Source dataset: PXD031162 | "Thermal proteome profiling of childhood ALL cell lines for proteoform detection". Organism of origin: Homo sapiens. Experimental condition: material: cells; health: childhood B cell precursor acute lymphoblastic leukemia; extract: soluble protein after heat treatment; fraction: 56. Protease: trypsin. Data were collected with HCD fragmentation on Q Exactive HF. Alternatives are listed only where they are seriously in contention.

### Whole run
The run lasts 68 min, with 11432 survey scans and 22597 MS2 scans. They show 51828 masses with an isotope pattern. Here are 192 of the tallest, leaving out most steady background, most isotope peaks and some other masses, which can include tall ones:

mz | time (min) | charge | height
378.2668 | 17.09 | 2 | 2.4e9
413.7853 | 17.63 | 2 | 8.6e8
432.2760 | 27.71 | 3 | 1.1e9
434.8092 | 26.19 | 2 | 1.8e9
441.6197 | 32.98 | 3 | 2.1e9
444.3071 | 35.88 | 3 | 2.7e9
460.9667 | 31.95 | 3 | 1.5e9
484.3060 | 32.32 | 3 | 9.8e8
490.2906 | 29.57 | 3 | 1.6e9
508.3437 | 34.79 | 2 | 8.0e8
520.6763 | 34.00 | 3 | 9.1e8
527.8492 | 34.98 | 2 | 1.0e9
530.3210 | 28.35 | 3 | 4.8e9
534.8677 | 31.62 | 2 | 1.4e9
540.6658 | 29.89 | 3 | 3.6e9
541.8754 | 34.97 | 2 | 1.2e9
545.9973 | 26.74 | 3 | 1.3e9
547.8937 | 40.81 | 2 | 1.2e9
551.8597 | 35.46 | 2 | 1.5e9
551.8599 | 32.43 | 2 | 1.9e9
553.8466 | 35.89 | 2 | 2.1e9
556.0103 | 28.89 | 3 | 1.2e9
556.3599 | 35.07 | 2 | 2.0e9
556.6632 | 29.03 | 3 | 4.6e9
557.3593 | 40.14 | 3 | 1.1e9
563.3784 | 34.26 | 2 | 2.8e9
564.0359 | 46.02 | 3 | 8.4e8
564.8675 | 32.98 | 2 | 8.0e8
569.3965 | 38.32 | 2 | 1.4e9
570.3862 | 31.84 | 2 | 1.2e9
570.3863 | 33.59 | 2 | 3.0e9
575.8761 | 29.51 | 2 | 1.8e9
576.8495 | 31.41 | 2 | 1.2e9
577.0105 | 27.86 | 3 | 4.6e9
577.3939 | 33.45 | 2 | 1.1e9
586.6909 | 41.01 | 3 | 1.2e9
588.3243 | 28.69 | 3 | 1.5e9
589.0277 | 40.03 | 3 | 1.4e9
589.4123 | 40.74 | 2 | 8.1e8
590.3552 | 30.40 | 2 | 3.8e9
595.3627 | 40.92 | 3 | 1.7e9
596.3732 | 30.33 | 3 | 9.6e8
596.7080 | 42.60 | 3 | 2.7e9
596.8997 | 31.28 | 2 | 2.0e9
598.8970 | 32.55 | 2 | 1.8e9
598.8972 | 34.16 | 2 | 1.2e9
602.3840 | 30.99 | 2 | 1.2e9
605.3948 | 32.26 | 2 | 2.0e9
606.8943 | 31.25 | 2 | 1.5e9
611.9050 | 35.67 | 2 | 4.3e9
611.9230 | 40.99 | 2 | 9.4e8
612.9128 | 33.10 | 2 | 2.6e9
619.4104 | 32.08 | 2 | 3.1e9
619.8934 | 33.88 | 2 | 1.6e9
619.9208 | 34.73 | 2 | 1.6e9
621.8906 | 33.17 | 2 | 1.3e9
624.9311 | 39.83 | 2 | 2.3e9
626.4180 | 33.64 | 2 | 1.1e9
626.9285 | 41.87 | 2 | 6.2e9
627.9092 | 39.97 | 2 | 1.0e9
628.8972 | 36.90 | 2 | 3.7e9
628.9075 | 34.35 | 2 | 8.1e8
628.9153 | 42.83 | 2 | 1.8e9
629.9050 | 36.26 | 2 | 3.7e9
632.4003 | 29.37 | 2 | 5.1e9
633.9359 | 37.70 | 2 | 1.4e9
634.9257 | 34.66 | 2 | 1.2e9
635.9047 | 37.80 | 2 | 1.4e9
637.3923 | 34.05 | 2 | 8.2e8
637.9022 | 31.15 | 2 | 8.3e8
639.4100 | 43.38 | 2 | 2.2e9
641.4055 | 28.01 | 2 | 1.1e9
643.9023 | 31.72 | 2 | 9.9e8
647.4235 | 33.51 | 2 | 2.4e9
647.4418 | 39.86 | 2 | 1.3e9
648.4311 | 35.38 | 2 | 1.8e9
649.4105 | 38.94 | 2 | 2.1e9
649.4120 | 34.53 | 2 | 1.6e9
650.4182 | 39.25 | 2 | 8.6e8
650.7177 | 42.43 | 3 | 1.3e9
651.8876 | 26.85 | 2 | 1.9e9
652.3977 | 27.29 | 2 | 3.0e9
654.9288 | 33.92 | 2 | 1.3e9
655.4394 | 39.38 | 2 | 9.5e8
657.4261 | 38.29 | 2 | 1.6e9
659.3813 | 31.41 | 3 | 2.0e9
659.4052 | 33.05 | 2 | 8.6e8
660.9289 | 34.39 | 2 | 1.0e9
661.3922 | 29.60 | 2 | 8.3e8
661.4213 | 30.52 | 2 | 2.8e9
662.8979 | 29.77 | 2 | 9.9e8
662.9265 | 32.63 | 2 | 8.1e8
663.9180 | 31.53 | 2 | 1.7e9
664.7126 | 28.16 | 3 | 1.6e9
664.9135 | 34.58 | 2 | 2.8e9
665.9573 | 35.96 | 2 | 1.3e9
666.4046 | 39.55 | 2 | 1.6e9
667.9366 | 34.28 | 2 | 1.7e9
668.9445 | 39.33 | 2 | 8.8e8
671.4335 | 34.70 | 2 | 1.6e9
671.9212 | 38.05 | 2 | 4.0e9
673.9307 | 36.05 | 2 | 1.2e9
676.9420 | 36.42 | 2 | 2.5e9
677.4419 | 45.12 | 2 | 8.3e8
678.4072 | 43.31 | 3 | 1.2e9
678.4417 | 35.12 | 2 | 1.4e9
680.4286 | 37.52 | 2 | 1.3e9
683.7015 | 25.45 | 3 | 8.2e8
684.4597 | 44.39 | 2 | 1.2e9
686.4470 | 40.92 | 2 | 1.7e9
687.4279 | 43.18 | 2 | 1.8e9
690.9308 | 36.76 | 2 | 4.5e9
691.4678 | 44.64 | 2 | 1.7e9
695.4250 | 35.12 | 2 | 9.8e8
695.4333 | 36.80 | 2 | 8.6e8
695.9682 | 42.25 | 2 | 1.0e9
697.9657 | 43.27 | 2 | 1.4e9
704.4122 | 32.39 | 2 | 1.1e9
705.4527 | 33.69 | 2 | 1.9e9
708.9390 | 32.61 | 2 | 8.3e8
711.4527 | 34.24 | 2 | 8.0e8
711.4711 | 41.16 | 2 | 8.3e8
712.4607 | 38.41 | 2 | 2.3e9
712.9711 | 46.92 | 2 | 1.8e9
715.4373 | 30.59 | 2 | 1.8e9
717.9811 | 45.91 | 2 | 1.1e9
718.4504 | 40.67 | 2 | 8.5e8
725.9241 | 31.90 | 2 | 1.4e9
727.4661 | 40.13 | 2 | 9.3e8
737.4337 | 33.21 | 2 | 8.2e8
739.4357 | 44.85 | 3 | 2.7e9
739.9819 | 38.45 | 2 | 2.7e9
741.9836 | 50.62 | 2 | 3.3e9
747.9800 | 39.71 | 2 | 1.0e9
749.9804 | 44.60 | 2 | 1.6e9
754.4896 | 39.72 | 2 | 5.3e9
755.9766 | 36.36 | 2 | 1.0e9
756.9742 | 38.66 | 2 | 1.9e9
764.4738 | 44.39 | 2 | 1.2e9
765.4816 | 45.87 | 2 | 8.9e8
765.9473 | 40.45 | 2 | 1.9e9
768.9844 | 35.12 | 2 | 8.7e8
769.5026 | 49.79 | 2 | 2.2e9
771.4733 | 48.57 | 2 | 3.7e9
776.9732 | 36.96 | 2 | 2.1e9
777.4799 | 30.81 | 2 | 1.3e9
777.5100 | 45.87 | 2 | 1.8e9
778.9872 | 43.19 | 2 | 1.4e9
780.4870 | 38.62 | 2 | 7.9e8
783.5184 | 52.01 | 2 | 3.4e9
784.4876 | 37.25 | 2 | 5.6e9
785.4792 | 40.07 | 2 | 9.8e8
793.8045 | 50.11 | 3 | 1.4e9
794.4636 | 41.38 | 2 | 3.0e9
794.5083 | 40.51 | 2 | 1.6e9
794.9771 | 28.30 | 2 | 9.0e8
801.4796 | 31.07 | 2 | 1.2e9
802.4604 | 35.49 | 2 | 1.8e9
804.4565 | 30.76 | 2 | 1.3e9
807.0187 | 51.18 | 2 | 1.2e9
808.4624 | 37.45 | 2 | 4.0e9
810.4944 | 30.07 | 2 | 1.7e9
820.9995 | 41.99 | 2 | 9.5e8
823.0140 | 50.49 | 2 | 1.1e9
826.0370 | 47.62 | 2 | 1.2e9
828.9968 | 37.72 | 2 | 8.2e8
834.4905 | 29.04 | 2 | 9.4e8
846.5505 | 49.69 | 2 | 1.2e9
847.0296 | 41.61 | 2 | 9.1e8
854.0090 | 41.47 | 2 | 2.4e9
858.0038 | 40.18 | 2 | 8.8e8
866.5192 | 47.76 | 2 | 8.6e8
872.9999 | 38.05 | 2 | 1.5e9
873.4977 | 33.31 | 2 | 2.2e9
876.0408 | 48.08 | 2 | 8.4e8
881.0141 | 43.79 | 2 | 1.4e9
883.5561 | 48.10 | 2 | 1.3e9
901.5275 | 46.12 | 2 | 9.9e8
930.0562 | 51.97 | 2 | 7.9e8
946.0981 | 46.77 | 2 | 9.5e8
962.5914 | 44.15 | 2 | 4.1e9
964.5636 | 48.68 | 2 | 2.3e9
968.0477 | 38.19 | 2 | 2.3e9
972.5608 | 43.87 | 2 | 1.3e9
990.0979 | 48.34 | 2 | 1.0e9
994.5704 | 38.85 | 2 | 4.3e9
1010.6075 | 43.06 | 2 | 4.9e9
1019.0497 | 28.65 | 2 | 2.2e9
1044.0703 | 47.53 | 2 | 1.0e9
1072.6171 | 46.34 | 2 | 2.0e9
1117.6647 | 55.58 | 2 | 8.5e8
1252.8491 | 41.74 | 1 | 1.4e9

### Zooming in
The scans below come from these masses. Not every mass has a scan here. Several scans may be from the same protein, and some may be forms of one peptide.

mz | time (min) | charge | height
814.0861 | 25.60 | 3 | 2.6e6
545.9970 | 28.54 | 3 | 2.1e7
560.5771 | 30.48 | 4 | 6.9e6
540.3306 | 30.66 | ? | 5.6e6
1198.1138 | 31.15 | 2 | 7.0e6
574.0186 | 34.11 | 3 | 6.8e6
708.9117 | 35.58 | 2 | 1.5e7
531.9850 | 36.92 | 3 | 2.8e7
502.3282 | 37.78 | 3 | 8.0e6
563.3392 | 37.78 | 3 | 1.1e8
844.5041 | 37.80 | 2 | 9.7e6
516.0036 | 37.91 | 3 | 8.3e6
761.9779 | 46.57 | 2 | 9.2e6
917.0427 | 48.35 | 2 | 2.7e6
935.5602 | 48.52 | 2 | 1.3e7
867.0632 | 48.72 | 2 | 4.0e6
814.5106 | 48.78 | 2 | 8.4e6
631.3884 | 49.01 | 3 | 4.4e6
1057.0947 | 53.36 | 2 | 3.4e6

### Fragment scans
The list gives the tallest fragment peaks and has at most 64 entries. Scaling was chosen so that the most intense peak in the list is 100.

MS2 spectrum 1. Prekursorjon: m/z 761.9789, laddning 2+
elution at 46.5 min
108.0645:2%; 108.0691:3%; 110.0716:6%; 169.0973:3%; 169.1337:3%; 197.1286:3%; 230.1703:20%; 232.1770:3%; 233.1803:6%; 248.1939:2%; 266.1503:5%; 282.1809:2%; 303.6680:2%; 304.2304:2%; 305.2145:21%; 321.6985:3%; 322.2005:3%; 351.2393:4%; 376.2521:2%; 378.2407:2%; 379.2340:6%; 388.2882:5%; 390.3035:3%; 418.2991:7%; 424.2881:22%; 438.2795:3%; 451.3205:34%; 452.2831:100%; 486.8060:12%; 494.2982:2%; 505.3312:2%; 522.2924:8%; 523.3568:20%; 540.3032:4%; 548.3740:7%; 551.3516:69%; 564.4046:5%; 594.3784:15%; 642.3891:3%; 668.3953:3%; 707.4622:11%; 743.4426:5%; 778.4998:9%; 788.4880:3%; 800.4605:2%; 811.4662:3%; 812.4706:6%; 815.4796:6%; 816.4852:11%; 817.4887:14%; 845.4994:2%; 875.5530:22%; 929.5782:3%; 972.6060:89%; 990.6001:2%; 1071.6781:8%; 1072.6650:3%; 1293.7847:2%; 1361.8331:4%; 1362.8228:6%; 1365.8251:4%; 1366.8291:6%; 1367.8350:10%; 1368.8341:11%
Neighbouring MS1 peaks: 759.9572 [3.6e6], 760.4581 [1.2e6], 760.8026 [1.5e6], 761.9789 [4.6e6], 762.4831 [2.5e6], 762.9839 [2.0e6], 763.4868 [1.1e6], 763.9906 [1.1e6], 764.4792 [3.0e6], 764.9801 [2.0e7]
Potential peptides:
  [TMTpro]-FVPPALE[Methyl]K[TMTpro] (probable)
Fragment matches: 452.2831 -> b1, 972.6060 -> y6, 551.3516 -> b2, 451.3205 -> y1, 875.5530 -> y5, 424.2881 -> a1, 305.2145 -> tag ion, 523.3568 -> a2, 594.3784 -> y2, 486.8060 -> y6++, 707.4622 -> y3, 778.4998 -> y4, 1071.6781 -> y7, 522.2924 -> PPALE[Methyl] internal, 379.2340 -> PPAL internal, 266.1503 -> PPA internal, 169.0973 -> PA internal, 929.5782 -> b6, 197.1286 -> VP internal, 169.1337 -> VP-CO internal, 438.2795 -> y5++, 282.1809 -> PAL internal

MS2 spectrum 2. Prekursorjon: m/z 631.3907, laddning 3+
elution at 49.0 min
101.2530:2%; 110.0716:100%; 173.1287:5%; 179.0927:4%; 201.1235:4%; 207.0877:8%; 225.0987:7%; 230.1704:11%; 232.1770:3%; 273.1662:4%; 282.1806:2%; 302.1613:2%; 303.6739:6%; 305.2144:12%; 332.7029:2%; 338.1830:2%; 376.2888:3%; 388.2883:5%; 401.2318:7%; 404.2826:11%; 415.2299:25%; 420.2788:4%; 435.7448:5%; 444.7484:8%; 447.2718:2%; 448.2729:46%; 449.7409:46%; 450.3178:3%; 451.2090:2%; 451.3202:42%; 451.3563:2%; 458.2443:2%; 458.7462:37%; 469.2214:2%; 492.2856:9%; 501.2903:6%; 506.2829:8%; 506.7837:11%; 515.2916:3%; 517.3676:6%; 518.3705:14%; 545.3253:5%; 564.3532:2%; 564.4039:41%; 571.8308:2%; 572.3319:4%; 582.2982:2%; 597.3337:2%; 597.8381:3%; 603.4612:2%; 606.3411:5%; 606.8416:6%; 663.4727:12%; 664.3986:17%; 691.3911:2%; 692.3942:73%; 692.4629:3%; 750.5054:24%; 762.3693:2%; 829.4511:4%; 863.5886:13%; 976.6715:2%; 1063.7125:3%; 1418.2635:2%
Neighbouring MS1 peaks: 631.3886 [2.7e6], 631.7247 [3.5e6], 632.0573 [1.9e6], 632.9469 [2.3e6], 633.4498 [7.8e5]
Potential peptides:
  [TMTpro]-E[Methyl]PFHSILSVLK[TMTpro] (probable)
Fragment matches: 110.0716 -> H immonium, 692.3942 -> b3, 449.7409 -> b5-H2O++, 448.2729 -> b1, 451.3202 -> y1, 564.4039 -> y2, 458.7462 -> b5++, 415.2299 -> b4++, 750.5054 -> y4, 664.3986 -> a3, 863.5886 -> y5, 305.2144 -> tag ion, 663.4727 -> y3, 506.2829 -> b6-H2O++, 207.0877 -> HS-H2O internal, 225.0987 -> HS internal, 606.8416 -> b8-H2O++ isotope, 173.1287 -> SI-CO internal, 545.3253 -> b2, 606.3411 -> b8-H2O++, 201.1235 -> SI internal, 420.2788 -> a1, 829.4511 -> b4, 515.2916 -> b6++, 1063.7125 -> y7, 976.6715 -> y6, 338.1830 -> HSI internal, 571.8308 -> b7++, 469.2214 -> PFHS internal

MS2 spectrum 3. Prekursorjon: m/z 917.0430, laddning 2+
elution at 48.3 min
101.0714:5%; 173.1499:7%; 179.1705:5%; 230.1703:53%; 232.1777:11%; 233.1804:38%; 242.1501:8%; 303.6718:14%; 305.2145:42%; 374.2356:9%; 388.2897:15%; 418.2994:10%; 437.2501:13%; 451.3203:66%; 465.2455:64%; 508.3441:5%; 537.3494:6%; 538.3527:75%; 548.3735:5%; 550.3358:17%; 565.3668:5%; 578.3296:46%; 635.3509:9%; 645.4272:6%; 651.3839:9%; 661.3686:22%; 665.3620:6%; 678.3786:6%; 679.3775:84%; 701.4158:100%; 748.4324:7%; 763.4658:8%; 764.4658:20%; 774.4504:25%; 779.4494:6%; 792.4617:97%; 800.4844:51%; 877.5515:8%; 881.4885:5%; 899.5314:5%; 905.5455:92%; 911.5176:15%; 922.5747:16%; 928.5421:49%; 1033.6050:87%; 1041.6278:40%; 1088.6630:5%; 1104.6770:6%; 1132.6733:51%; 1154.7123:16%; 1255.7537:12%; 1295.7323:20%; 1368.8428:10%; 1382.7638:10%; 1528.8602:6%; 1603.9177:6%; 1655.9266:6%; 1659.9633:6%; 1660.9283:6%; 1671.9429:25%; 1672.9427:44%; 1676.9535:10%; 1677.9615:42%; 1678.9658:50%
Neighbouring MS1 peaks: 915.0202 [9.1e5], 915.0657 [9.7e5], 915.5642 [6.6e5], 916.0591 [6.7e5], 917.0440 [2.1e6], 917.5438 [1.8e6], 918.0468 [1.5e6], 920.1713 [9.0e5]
Potential peptides:
  [TMTpro]-C[Carbamidomethyl]LTLLQVYSK[TMTpro] (secure)
Fragment matches: 701.4158 -> y3, 792.4617 -> b4, 905.5455 -> b5, 1033.6050 -> b6, 679.3775 -> b3, 538.3527 -> y2, 451.3203 -> y1, 465.2455 -> b1, 800.4844 -> y4, 1132.6733 -> b7, 928.5421 -> y5, 578.3296 -> b2, 305.2145 -> tag ion, 1041.6278 -> y6, 774.4504 -> b4-H2O, 661.3686 -> b3-H2O, 764.4658 -> a4, 1295.7323 -> b8, 550.3358 -> a2, 1154.7123 -> y7, 911.5176 -> y5-NH3, 437.2501 -> a1, 1255.7537 -> y8, 1382.7638 -> b9, 1368.8428 -> y9, 651.3839 -> a3, 877.5515 -> a5, 242.1501 -> LQ internal, 1104.6770 -> a7, 101.0714 -> Q immonium

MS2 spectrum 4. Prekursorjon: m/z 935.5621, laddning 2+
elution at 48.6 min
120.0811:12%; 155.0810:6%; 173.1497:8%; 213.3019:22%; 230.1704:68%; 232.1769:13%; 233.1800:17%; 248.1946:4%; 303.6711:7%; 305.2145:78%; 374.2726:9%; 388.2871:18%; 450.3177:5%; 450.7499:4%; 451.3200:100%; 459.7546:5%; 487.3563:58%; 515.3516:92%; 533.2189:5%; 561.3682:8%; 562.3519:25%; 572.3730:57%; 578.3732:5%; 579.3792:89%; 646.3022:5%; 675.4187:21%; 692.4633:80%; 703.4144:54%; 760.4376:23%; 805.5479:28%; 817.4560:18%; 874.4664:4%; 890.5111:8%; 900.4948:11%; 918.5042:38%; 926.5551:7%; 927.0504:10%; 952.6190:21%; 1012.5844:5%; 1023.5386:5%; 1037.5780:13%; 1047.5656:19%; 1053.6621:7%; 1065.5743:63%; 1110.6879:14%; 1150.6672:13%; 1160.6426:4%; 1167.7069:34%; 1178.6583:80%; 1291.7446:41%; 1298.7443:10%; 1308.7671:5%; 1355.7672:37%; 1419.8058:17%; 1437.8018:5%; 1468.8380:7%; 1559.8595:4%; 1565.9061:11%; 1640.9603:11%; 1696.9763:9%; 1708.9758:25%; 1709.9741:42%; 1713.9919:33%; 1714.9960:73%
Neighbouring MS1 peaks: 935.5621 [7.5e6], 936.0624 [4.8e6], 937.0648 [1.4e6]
Potential peptides:
  [TMTpro]-PIGMGGTFIIQK[TMTpro] (secure)
Fragment matches: 451.3200 -> y1, 515.3516 -> b2, 579.3792 -> y2, 692.4633 -> y3, 1178.6583 -> b9, 305.2145 -> tag ion, 1065.5743 -> b8, 487.3563 -> a2, 572.3730 -> b3, 703.4144 -> b4, 1291.7446 -> b10, 918.5042 -> b7, 1355.7672 -> y10, 1167.7069 -> y8, 805.5479 -> y4, 562.3519 -> y2-NH3, 760.4376 -> b5, 675.4187 -> a4, 952.6190 -> y5, 1047.5656 -> b8-H2O, 817.4560 -> b6, 1419.8058 -> b11, 1110.6879 -> y7, 1150.6672 -> a9, 1037.5780 -> a8, 120.0811 -> F immonium, 900.4948 -> b7-H2O, 1298.7443 -> y9, 927.0504 -> precursor-NH3++, 374.2726 -> a1, 561.3682 -> y2-H2O, 890.5111 -> a7, 926.5551 -> precursor-H2O++, 1053.6621 -> y6, 1160.6426 -> b9-H2O

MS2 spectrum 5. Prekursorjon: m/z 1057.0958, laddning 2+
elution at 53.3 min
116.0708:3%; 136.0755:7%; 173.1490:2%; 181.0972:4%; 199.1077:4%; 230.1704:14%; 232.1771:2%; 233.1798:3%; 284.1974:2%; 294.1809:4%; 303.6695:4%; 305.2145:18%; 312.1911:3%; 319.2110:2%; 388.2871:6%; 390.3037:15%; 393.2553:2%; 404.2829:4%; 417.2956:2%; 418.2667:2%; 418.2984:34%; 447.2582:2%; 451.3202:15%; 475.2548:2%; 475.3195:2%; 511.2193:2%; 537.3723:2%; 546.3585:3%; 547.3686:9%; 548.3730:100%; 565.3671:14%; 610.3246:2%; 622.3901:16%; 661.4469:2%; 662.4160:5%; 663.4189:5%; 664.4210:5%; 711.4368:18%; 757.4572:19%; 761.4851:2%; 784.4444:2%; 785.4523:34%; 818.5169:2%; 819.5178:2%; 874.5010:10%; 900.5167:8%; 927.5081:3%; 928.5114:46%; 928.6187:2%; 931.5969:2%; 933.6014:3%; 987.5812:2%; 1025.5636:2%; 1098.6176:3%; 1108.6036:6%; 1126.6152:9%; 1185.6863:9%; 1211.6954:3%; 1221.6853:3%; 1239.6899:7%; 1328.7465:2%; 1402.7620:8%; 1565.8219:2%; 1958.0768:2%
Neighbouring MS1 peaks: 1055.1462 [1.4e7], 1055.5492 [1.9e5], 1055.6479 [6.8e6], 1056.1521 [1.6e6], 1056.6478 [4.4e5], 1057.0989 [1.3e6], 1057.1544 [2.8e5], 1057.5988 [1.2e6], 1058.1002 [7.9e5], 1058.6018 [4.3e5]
Potential peptides:
  [TMTpro]-LFGYE[Methyl]PTIYYPK[TMTpro] (probable)
Fragment matches: 548.3730 -> y2, 928.5114 -> b5, 418.2984 -> b1, 785.4523 -> b4, 757.4572 -> a4, 711.4368 -> y3, 305.2145 -> tag ion, 622.3901 -> b3, 451.3202 -> y1, 390.3037 -> a1, 565.3671 -> b2, 874.5010 -> y4, 1185.6863 -> y7, 1126.6152 -> b7, 900.5167 -> a5, 1402.7620 -> b9, 1239.6899 -> b8, 136.0755 -> Y immonium, 1108.6036 -> b7-H2O, 181.0972 -> PT-H2O internal, 199.1077 -> PT internal, 294.1809 -> PTI-H2O internal, 1211.6954 -> a8, 312.1911 -> PTI internal, 1098.6176 -> a7, 1221.6853 -> b8-H2O, 511.2193 -> FGYE[Methyl] internal, 475.2548 -> PTIY internal, 537.3723 -> a2, 1025.5636 -> b6, 1565.8219 -> b10, 987.5812 -> y5, 1328.7465 -> y8

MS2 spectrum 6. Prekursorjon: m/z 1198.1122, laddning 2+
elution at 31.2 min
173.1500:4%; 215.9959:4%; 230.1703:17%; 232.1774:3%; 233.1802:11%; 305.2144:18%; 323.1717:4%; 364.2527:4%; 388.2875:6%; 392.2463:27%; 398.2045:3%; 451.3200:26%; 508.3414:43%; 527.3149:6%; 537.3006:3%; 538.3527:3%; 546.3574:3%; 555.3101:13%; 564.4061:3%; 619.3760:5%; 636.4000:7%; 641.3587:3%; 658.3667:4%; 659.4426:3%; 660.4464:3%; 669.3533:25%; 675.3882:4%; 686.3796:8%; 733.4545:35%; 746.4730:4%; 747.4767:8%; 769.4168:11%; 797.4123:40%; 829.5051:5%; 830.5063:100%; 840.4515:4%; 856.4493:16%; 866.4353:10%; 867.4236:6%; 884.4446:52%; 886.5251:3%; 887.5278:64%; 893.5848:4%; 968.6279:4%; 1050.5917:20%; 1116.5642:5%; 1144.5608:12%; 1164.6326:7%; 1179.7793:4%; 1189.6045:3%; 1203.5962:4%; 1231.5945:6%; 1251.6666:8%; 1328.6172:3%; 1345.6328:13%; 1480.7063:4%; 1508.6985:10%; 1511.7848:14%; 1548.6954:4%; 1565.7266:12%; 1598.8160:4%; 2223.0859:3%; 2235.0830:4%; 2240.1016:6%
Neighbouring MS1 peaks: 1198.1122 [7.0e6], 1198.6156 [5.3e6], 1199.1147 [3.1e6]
Potential peptides:
  [TMTpro]-SYNQSPYSNYGPPQGK[TMTpro] (secure)
Fragment matches: 830.5063 -> y5, 887.5278 -> y6, 884.4446 -> b5, 508.3414 -> y2, 797.4123 -> b4, 733.4545 -> y4, 392.2463 -> b1, 451.3200 -> y1, 669.3533 -> b3, 1050.5917 -> y7, 305.2144 -> tag ion, 856.4493 -> a5, 1511.7848 -> y11, 555.3101 -> b2, 1345.6328 -> b9, 1565.7266 -> b11, 1144.5608 -> b7, 769.4168 -> a4, 866.4353 -> b5-H2O, 1508.6985 -> b10, 1251.6666 -> y9, 1164.6326 -> y8, 636.4000 -> y3, 867.4236 -> b5-NH3, 1231.5945 -> b8, 527.3149 -> a2, 619.3760 -> y3-NH3, 1116.5642 -> a7, 1598.8160 -> y12, 323.1717 -> PPQ internal, 1203.5962 -> a8, 1548.6954 -> b11-NH3, 1480.7063 -> a10, 364.2527 -> a1, 641.3587 -> a3, 1189.6045 -> precursor-NH3++, 1328.6172 -> b9-NH3, 537.3006 -> b2-H2O

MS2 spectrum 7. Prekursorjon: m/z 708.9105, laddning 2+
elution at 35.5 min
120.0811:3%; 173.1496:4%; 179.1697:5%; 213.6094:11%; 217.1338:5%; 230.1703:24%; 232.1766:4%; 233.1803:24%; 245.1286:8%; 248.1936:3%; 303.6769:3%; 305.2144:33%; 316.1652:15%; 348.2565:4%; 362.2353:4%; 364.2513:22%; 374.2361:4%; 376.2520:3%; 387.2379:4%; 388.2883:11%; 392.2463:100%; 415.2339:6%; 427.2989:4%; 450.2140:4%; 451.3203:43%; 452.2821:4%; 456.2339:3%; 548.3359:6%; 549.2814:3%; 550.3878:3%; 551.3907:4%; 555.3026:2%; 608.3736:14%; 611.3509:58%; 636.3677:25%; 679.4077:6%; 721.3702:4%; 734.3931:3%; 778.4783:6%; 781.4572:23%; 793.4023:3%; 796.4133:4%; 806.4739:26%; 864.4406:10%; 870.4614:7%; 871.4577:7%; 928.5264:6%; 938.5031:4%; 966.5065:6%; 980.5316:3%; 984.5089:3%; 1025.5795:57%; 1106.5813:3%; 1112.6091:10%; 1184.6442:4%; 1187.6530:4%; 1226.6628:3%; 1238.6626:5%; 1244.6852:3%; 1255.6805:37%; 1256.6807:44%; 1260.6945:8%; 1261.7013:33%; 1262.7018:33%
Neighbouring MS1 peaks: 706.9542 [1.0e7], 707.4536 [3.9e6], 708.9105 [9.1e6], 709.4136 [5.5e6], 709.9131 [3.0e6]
Potential peptides:
  [TMTpro]-SPFAVC[Carbamidomethyl]K[TMTpro] (probable)
Fragment matches: 392.2463 -> b1, 611.3509 -> y2, 1025.5795 -> y6, 451.3203 -> y1, 305.2144 -> tag ion, 806.4739 -> b5, 636.3677 -> b3, 781.4572 -> y4, 364.2513 -> a1, 316.1652 -> PFA internal, 608.3736 -> a3, 245.1286 -> PF internal, 966.5065 -> b6, 415.2339 -> PFAV internal, 928.5264 -> y5, 778.4783 -> a5, 217.1338 -> PF-CO internal, 120.0811 -> F immonium

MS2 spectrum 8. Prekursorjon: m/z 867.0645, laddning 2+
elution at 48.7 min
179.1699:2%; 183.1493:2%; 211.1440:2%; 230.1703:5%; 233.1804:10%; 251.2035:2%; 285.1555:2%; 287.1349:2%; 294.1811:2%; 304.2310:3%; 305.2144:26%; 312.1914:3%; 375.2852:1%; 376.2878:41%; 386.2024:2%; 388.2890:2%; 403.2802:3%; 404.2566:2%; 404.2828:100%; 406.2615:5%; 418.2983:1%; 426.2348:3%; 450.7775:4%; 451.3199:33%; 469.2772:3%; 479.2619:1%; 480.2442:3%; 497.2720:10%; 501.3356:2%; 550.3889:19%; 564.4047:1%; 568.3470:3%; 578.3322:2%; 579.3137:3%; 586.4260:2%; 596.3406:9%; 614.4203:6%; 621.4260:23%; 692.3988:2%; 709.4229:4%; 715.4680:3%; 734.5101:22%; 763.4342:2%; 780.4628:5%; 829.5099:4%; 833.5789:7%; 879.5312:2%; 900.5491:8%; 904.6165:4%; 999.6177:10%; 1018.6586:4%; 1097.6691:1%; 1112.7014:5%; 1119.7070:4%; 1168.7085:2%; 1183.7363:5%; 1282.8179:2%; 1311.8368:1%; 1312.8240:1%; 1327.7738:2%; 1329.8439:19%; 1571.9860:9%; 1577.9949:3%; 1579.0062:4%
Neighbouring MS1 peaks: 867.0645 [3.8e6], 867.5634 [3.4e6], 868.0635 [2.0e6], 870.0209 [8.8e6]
Potential peptides:
  [TMTpro]-VPLTNAVLAVK[TMTpro] (secure)
Fragment matches: 404.2828 -> b1, 376.2878 -> a1, 451.3199 -> y1, 305.2144 -> tag ion, 621.4260 -> y3, 734.5101 -> y4, 1329.8439 -> y10, 550.3889 -> y2, 497.2720 -> PLTNA internal, 999.6177 -> b7, 596.3406 -> PLTNAV internal, 900.5491 -> b6, 833.5789 -> y5, 614.4203 -> b3, 1112.7014 -> b8, 1183.7363 -> b9, 1119.7070 -> y8, 1018.6586 -> y7, 829.5099 -> b5, 904.6165 -> y6, 312.1914 -> PLT internal, 426.2348 -> PLTN internal, 715.4680 -> b4, 287.1349 -> TNA internal, 211.1440 -> PL internal, 1282.8179 -> b10, 285.1555 -> NAV internal, 183.1493 -> PL-CO internal, 386.2024 -> TNAV internal, 501.3356 -> b2, 586.4260 -> a3, 294.1811 -> PLT-H2O internal, 1312.8240 -> y10-NH3, 1311.8368 -> y10-H2O

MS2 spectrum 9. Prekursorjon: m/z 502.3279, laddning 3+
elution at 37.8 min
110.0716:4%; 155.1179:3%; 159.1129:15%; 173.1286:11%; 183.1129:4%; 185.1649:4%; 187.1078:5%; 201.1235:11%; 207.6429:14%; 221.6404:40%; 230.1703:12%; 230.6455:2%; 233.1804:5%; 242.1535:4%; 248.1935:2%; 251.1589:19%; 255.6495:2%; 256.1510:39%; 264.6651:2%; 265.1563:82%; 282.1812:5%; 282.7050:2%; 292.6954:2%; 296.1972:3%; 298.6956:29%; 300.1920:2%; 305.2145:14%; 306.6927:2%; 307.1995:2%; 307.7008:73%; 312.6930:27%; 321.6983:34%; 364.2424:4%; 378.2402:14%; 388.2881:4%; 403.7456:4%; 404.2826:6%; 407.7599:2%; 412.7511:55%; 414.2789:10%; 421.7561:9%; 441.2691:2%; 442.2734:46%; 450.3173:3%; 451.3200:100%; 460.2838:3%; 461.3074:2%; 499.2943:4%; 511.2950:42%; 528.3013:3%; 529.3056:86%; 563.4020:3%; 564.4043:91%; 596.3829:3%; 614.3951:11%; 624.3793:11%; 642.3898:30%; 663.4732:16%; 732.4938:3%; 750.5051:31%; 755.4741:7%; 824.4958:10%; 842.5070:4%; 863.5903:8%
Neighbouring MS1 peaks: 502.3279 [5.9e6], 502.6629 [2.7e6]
Relative to scan 2, the neutral mass is about 387.19 Da lighter. The peaks in common include scan 2's y1, y2, y3, y4 and y5. Moved by the same mass, divided by the ion's charge: scan 2's b4 to 442.2734 (b1 here), b4++ to 221.6404 (b1++ here), b5++ to 265.1563 (b2++ here), b6++ to 321.6983 (b3++ here), b7++ to 378.2402 (b4++ here).
Potential peptides:
  [TMTpro]-HSILSVLK[TMTpro] (secure)
Fragment matches: 451.3200 -> y1, 564.4043 -> y2, 529.3056 -> b2, 265.1563 -> b2++, 412.7511 -> b5-H2O++, 442.2734 -> b1, 511.2950 -> b2-H2O, 221.6404 -> b1++, 256.1510 -> b2-H2O++, 321.6983 -> b3++, 750.5051 -> y4, 642.3898 -> b3, 312.6930 -> b3-H2O++, 663.4732 -> y3, 159.1129 -> SV-CO internal, 378.2402 -> b4++, 305.2145 -> tag ion, 173.1286 -> SI-CO internal, 614.3951 -> a3, 624.3793 -> b3-H2O, 201.1235 -> SI internal, 414.2789 -> a1, 824.4958 -> b5-H2O, 421.7561 -> b5++, 863.5903 -> y5, 755.4741 -> b4, 187.1078 -> SV internal, 282.1812 -> LSV-H2O internal, 842.5070 -> b5, 110.0716 -> H immonium, 183.1129 -> SI-H2O internal, 732.4938 -> y4-H2O, 282.7050 -> y2++, 300.1920 -> LSV internal

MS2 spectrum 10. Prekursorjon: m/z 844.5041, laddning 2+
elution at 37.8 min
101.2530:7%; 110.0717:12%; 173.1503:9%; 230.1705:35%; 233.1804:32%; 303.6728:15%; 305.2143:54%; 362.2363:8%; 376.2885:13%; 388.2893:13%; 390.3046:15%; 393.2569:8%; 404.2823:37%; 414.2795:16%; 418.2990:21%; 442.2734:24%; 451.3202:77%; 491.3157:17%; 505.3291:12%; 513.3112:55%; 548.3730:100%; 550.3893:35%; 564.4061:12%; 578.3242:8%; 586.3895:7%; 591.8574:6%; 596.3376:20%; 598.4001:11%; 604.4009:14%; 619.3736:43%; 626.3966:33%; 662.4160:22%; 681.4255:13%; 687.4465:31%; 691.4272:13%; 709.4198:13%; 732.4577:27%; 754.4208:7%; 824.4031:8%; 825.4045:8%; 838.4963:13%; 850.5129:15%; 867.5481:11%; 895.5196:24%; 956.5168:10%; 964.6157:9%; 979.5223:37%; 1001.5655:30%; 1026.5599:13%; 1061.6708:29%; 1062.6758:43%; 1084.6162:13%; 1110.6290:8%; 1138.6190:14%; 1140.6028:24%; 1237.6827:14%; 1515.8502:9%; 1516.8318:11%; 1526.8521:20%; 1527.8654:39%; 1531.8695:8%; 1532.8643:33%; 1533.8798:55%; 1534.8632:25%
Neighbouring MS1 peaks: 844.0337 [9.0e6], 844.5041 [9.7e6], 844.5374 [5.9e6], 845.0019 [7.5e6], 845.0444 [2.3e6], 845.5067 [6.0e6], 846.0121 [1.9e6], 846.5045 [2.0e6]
Potential peptides:
  [TMTpro]-ISVSFYHVK[TMTpro] (secure)
Fragment matches: 451.3202 -> y1, 305.2143 -> tag ion, 550.3893 -> y2, 687.4465 -> y3, 1001.5655 -> b6, 418.2990 -> b1, 390.3046 -> a1, 850.5129 -> y4, 1138.6190 -> b7, 1237.6827 -> b8, 604.4009 -> b3, 838.4963 -> b5, 1084.6162 -> y6, 691.4272 -> b4, 110.0717 -> H immonium, 505.3291 -> b2, 1110.6290 -> a7, 586.3895 -> b3-H2O
Another precursor seems to contribute: [TMTpro]-VSQLYMNPK[TMTpro] (2+, m/z 844.49): 491.3157 -> b2, 548.3730 -> y2, 619.3736 -> b3, 662.4160 -> y3, 732.4577 -> b4, 895.5196 -> b5, 956.5168 -> y5, 1026.5599 -> b6, 1140.6028 -> b7

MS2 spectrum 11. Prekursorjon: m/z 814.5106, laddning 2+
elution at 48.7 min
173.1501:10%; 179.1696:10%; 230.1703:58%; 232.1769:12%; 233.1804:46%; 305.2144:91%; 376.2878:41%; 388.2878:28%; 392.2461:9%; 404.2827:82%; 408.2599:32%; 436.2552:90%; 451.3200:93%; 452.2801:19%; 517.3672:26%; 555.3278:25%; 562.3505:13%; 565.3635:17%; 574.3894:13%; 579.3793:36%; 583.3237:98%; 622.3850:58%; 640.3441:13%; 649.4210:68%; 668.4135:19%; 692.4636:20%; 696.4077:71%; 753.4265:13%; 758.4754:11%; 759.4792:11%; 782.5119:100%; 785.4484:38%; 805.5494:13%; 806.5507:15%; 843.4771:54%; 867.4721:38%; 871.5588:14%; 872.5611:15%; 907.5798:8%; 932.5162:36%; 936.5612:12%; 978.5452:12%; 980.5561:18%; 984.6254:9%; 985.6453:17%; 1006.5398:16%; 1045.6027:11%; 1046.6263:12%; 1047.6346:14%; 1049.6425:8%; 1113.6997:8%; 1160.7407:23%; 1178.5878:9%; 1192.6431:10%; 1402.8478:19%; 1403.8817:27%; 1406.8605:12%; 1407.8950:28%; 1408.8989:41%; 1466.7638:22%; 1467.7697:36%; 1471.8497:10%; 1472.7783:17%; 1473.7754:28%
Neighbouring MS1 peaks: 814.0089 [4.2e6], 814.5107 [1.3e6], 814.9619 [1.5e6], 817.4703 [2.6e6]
Potential peptides: unassigned
Some peaks fit a peptide that may have been co-isolated: [TMTpro]-MFIFYGNK[TMTpro] (2+, m/z 814.46): 451.3200 -> y1, 565.3635 -> y2, 583.3237 -> b2, 622.3850 -> y3, 696.4077 -> b3, 785.4484 -> y4, 843.4771 -> b4, 932.5162 -> y5, 1006.5398 -> b5, 1045.6027 -> y6

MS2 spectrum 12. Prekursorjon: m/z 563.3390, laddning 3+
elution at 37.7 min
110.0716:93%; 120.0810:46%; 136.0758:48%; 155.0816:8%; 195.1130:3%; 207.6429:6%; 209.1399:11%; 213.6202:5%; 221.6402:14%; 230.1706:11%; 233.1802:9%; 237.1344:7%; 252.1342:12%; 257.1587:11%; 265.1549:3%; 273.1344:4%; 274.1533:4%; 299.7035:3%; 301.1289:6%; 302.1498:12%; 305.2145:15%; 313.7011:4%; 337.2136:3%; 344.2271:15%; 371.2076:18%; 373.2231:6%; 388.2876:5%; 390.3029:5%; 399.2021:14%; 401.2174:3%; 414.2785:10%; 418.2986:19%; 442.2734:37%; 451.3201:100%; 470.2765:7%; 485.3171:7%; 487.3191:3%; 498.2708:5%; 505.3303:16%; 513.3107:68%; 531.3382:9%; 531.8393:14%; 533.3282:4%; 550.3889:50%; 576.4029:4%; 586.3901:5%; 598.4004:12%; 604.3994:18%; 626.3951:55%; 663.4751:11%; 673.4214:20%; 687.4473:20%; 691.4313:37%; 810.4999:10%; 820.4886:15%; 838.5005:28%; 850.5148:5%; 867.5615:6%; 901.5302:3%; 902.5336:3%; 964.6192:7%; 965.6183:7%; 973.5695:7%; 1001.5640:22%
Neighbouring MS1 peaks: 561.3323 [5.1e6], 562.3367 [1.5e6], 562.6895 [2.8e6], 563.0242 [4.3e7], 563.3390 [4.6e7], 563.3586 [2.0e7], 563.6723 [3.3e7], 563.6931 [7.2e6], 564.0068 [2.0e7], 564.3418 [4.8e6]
Same neutral mass as scan 10, at another charge and at about the same time. The peaks in common include that scan's b3, b4, b5, b6, y1, y2, y3 and y4.
Potential peptides:
  [TMTpro]-ISVSFYHVK[TMTpro] (secure)
Fragment matches: 451.3201 -> y1, 110.0716 -> H immonium, 550.3889 -> y2, 136.0758 -> Y immonium, 120.0810 -> F immonium, 691.4313 -> b4, 838.5005 -> b5, 1001.5640 -> b6, 673.4214 -> b4-H2O, 687.4473 -> y3, 418.2986 -> b1, 604.3994 -> b3, 505.3303 -> b2, 305.2145 -> tag ion, 820.4886 -> b5-H2O, 344.2271 -> y3++, 209.1399 -> HV-CO internal, 810.4999 -> a5, 973.5695 -> a6, 237.1344 -> HV internal, 301.1289 -> YH internal, 390.3029 -> a1, 850.5148 -> y4, 586.3901 -> b3-H2O, 576.4029 -> a3, 273.1344 -> YH-CO internal, 487.3191 -> b2-H2O

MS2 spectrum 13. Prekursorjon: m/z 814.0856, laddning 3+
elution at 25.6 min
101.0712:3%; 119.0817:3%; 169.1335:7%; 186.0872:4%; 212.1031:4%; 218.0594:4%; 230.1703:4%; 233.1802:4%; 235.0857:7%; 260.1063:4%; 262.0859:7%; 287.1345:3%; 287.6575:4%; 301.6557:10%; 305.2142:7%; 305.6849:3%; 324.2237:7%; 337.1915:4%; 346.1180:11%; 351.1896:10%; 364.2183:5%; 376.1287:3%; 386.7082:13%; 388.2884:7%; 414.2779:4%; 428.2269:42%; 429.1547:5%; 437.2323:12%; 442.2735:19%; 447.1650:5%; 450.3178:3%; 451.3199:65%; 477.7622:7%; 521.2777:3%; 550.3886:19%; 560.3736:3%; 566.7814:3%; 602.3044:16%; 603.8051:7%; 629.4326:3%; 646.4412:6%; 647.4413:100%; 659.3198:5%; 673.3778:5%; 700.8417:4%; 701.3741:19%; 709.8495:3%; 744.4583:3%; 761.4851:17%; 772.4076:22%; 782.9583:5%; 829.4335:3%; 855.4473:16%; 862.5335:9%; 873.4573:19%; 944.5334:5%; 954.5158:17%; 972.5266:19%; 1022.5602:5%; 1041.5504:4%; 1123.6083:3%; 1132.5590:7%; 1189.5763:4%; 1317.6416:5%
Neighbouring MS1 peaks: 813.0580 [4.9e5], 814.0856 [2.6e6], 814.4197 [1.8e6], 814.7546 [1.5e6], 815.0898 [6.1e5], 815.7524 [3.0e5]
Potential peptides:
  [TMTpro]-HC[Carbamidomethyl]VATVC[Carbamidomethyl]GQTC[Carbamidomethyl]TNPVK[TMTpro] (secure)
Fragment matches: 647.4413 -> y3, 451.3199 -> y1, 428.2269 -> b5-H2O++, 772.4076 -> b4, 873.4573 -> b5, 550.3886 -> y2, 701.3741 -> b3, 442.2735 -> b1, 972.5266 -> b6, 954.5158 -> b6-H2O, 761.4851 -> y4, 855.4473 -> b5-H2O, 602.3044 -> b2, 386.7082 -> b4++, 437.2323 -> b5++, 346.1180 -> C[Carbamidomethyl]GQ internal, 351.1896 -> b3++, 301.6557 -> b2++, 862.5335 -> y5, 262.0859 -> TC[Carbamidomethyl] internal, 324.2237 -> y3++, 477.7622 -> b6-H2O++, 1132.5590 -> b7, 305.2142 -> tag ion, 659.3198 -> b9++, 673.3778 -> a3, 944.5334 -> a6, 1022.5602 -> y6, 447.1650 -> C[Carbamidomethyl]GQT internal, 1317.6416 -> b9, 700.8417 -> b10-H2O++, 414.2779 -> a1, 260.1063 -> C[Carbamidomethyl]V internal, 1189.5763 -> b8, 218.0594 -> C[Carbamidomethyl]G internal, 186.0872 -> GQ internal, 212.1031 -> NP internal, 629.4326 -> y3-H2O, 709.8495 -> b10++, 566.7814 -> b7++, 744.4583 -> y4-NH3, 101.0712 -> Q immonium, 376.1287 -> C[Carbamidomethyl]TN internal, 1123.6083 -> y7, 287.1345 -> GQT internal

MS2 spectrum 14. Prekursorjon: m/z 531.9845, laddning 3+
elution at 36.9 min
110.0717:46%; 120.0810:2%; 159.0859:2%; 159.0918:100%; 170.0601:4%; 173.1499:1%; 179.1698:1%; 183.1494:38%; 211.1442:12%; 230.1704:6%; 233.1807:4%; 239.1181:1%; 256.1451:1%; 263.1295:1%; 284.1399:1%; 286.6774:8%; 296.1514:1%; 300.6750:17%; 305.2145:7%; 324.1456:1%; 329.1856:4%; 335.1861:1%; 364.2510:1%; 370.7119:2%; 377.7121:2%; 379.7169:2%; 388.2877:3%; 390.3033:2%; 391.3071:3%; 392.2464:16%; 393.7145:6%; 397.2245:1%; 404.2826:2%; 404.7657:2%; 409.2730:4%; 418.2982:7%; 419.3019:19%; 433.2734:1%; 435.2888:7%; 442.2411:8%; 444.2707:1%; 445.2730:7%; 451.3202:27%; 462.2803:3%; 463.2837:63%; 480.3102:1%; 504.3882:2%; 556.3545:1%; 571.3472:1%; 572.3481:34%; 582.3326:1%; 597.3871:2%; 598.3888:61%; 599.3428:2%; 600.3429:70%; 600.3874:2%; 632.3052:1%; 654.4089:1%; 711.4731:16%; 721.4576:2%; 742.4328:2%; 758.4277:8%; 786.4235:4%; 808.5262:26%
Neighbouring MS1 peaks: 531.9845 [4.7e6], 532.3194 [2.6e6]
Potential peptides:
  [TMTpro]-SAHWPIFK[TMTpro] (secure)
Fragment matches: 159.0918 -> W immonium, 600.3429 -> b3, 463.2837 -> b2, 598.3888 -> y2, 110.0717 -> H immonium, 183.1494 -> PI-CO internal, 572.3481 -> a3, 451.3202 -> y1, 808.5262 -> y4, 300.6750 -> b3++, 711.4731 -> y3, 392.2464 -> b1, 211.1442 -> PI internal, 442.2411 -> b5++, 758.4277 -> a4, 435.2888 -> a2, 305.2145 -> tag ion, 445.2730 -> b2-H2O, 393.7145 -> b4++, 786.4235 -> b4, 120.0810 -> F immonium, 404.7657 -> y4++, 364.2510 -> a1, 296.1514 -> HW-CO internal, 324.1456 -> HW internal, 284.1399 -> WP internal, 397.2245 -> WPI internal, 582.3326 -> b3-H2O, 256.1451 -> WP-CO internal

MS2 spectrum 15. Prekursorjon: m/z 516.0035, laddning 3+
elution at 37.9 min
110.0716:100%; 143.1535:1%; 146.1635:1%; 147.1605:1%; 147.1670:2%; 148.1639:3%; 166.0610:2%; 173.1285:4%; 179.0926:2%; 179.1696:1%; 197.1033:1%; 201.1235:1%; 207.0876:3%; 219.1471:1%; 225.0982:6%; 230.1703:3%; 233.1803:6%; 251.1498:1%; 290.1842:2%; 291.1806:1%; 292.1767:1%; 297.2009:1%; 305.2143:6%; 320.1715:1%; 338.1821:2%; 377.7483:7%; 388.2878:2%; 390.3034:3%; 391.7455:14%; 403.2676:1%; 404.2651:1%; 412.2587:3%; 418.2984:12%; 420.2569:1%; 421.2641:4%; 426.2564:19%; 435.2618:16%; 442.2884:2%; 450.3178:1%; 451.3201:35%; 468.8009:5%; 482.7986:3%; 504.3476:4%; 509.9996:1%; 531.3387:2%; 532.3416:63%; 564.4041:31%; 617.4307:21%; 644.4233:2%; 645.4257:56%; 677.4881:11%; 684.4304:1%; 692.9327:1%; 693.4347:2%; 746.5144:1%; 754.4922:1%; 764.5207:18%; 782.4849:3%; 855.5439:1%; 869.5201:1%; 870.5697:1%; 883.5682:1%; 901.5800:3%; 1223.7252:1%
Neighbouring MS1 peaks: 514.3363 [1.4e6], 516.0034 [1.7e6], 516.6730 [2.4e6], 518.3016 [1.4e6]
Potential peptides:
  [TMTpro]-LNIHSIIK[TMTpro] (secure)
Fragment matches: 110.0716 -> H immonium, 532.3416 -> b2, 645.4257 -> b3, 451.3201 -> y1, 564.4041 -> y2, 617.4307 -> a3, 426.2564 -> b5-H2O++, 764.5207 -> y4, 435.2618 -> b5++, 391.7455 -> b4++, 418.2984 -> b1, 677.4881 -> y3, 225.0982 -> HS internal, 305.2143 -> tag ion, 504.3476 -> a2, 173.1285 -> SI-CO internal, 207.0876 -> HS-H2O internal, 901.5800 -> y5, 482.7986 -> b6-H2O++, 782.4849 -> b4, 390.3034 -> a1, 338.1821 -> IHS internal, 442.2884 -> y5-H2O++, 869.5201 -> b5, 883.5682 -> y5-H2O, 746.5144 -> y4-H2O, 201.1235 -> SI internal, 509.9996 -> precursor-H2O+++, 320.1715 -> IHS-H2O internal, 251.1498 -> IH internal, 754.4922 -> a4, 197.1033 -> HS-CO internal

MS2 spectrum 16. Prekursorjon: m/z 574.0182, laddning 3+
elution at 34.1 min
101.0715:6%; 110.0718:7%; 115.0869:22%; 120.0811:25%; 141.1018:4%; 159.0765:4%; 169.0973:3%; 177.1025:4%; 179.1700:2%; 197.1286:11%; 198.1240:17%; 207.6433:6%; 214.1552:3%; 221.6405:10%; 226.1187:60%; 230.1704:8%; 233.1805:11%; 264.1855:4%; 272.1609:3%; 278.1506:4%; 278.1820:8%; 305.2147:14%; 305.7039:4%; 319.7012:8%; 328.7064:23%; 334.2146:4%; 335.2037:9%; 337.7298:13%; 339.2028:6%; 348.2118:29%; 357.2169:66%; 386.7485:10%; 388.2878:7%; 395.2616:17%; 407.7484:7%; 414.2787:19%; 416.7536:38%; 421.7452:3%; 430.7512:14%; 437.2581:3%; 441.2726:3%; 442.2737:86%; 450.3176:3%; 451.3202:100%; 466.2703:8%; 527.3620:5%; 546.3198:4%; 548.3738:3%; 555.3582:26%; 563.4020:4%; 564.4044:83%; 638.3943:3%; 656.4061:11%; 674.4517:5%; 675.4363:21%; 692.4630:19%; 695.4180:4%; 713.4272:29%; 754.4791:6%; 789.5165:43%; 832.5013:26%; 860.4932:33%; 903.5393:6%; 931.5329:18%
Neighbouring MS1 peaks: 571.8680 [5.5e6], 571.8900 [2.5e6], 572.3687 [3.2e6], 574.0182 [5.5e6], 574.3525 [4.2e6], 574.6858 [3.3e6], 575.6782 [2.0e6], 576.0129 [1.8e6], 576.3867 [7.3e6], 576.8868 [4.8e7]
Potential peptides:
  [TMTpro]-HLTGFAPQIK[TMTpro] (secure)
Fragment matches: 451.3202 -> y1, 442.2737 -> b1, 564.4044 -> y2, 357.2169 -> b4++, 226.1187 -> PQ internal, 789.5165 -> y4, 860.4932 -> b5, 348.2118 -> b4-H2O++, 713.4272 -> b4, 555.3582 -> b2, 832.5013 -> a5, 120.0811 -> F immonium, 328.7064 -> b3++, 675.4363 -> y3-NH3, 414.2787 -> a1, 692.4630 -> y3, 931.5329 -> b6, 395.2616 -> y4++, 198.1240 -> PQ-CO internal, 430.7512 -> b5++, 305.2147 -> tag ion, 656.4061 -> b3, 221.6405 -> b1++, 386.7485 -> y4-NH3++, 278.1820 -> b2++, 319.7012 -> b3-H2O++, 466.2703 -> b6++, 110.0718 -> H immonium, 339.2028 -> PQI internal, 903.5393 -> a6, 101.0715 -> Q immonium, 527.3620 -> a2, 674.4517 -> y3-H2O, 695.4180 -> b4-H2O, 159.0765 -> TG internal, 141.1018 -> AP-CO internal, 421.7452 -> b5-H2O++, 638.3943 -> b3-H2O, 272.1609 -> LTG internal, 169.0973 -> AP internal

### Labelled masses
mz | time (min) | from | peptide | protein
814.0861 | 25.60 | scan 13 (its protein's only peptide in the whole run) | [TMTpro]-HC[Carbamidomethyl]VATVC[Carbamidomethyl]GQTC[Carbamidomethyl]TNPVK[TMTpro] | CRIM1 (rests on one peptide)
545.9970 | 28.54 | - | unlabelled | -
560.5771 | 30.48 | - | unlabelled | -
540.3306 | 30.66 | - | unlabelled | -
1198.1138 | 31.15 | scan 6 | [TMTpro]-SYNQSPYSNYGPPQGK[TMTpro] | ILF3
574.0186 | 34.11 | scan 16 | [TMTpro]-HLTGFAPQIK[TMTpro] | DNMBP
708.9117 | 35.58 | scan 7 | [TMTpro]-SPFAVC[Carbamidomethyl]K[TMTpro] | XPO4
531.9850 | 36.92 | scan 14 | [TMTpro]-SAHWPIFK[TMTpro] | EIF3B
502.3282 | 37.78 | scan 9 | [TMTpro]-HSILSVLK[TMTpro] | NAXE
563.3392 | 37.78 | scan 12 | [TMTpro]-ISVSFYHVK[TMTpro] | EIF3B
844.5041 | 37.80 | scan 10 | [TMTpro]-ISVSFYHVK[TMTpro] | EIF3B
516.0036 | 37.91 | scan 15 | [TMTpro]-LNIHSIIK[TMTpro] | DNMBP
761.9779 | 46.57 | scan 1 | [TMTpro]-FVPPALE[Methyl]K[TMTpro] | NAXE
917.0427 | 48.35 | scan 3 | [TMTpro]-C[Carbamidomethyl]LTLLQVYSK[TMTpro] | XPO4
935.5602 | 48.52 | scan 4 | [TMTpro]-PIGMGGTFIIQK[TMTpro] | C11orf54
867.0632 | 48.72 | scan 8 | [TMTpro]-VPLTNAVLAVK[TMTpro] | DNMBP
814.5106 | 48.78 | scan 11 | unlabelled | -
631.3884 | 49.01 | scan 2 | [TMTpro]-E[Methyl]PFHSILSVLK[TMTpro] | NAXE
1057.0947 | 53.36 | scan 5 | [TMTpro]-LFGYE[Methyl]PTIYYPK[TMTpro] | NAXE

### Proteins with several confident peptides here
- Scans 1, 2, 5 and 9: 4 peptides of NAD(P)H-hydrate epimerase (NAXE, Q8NCW5). These scans cover residues 133-144, 198-208 and 262-269 of its 288 residues.
- Scans 3 and 7: 2 peptides of Exportin-4 (XPO4, Q9C0E2). These scans cover residues 49-55 and 882-891 of its 1151 residues.
- Scans 8, 15 and 16: 3 peptides of Dynamin-binding protein (DNMBP, Q6XZF7). These scans cover residues 948-958, 992-999 and 1010-1019 of its 1577 residues.
- Scans 10, 12 and 14: 2 peptides of Eukaryotic translation initiation factor 3 subunit B (EIF3B, P55884). These scans cover residues 423-430 and 587-595 of its 814 residues.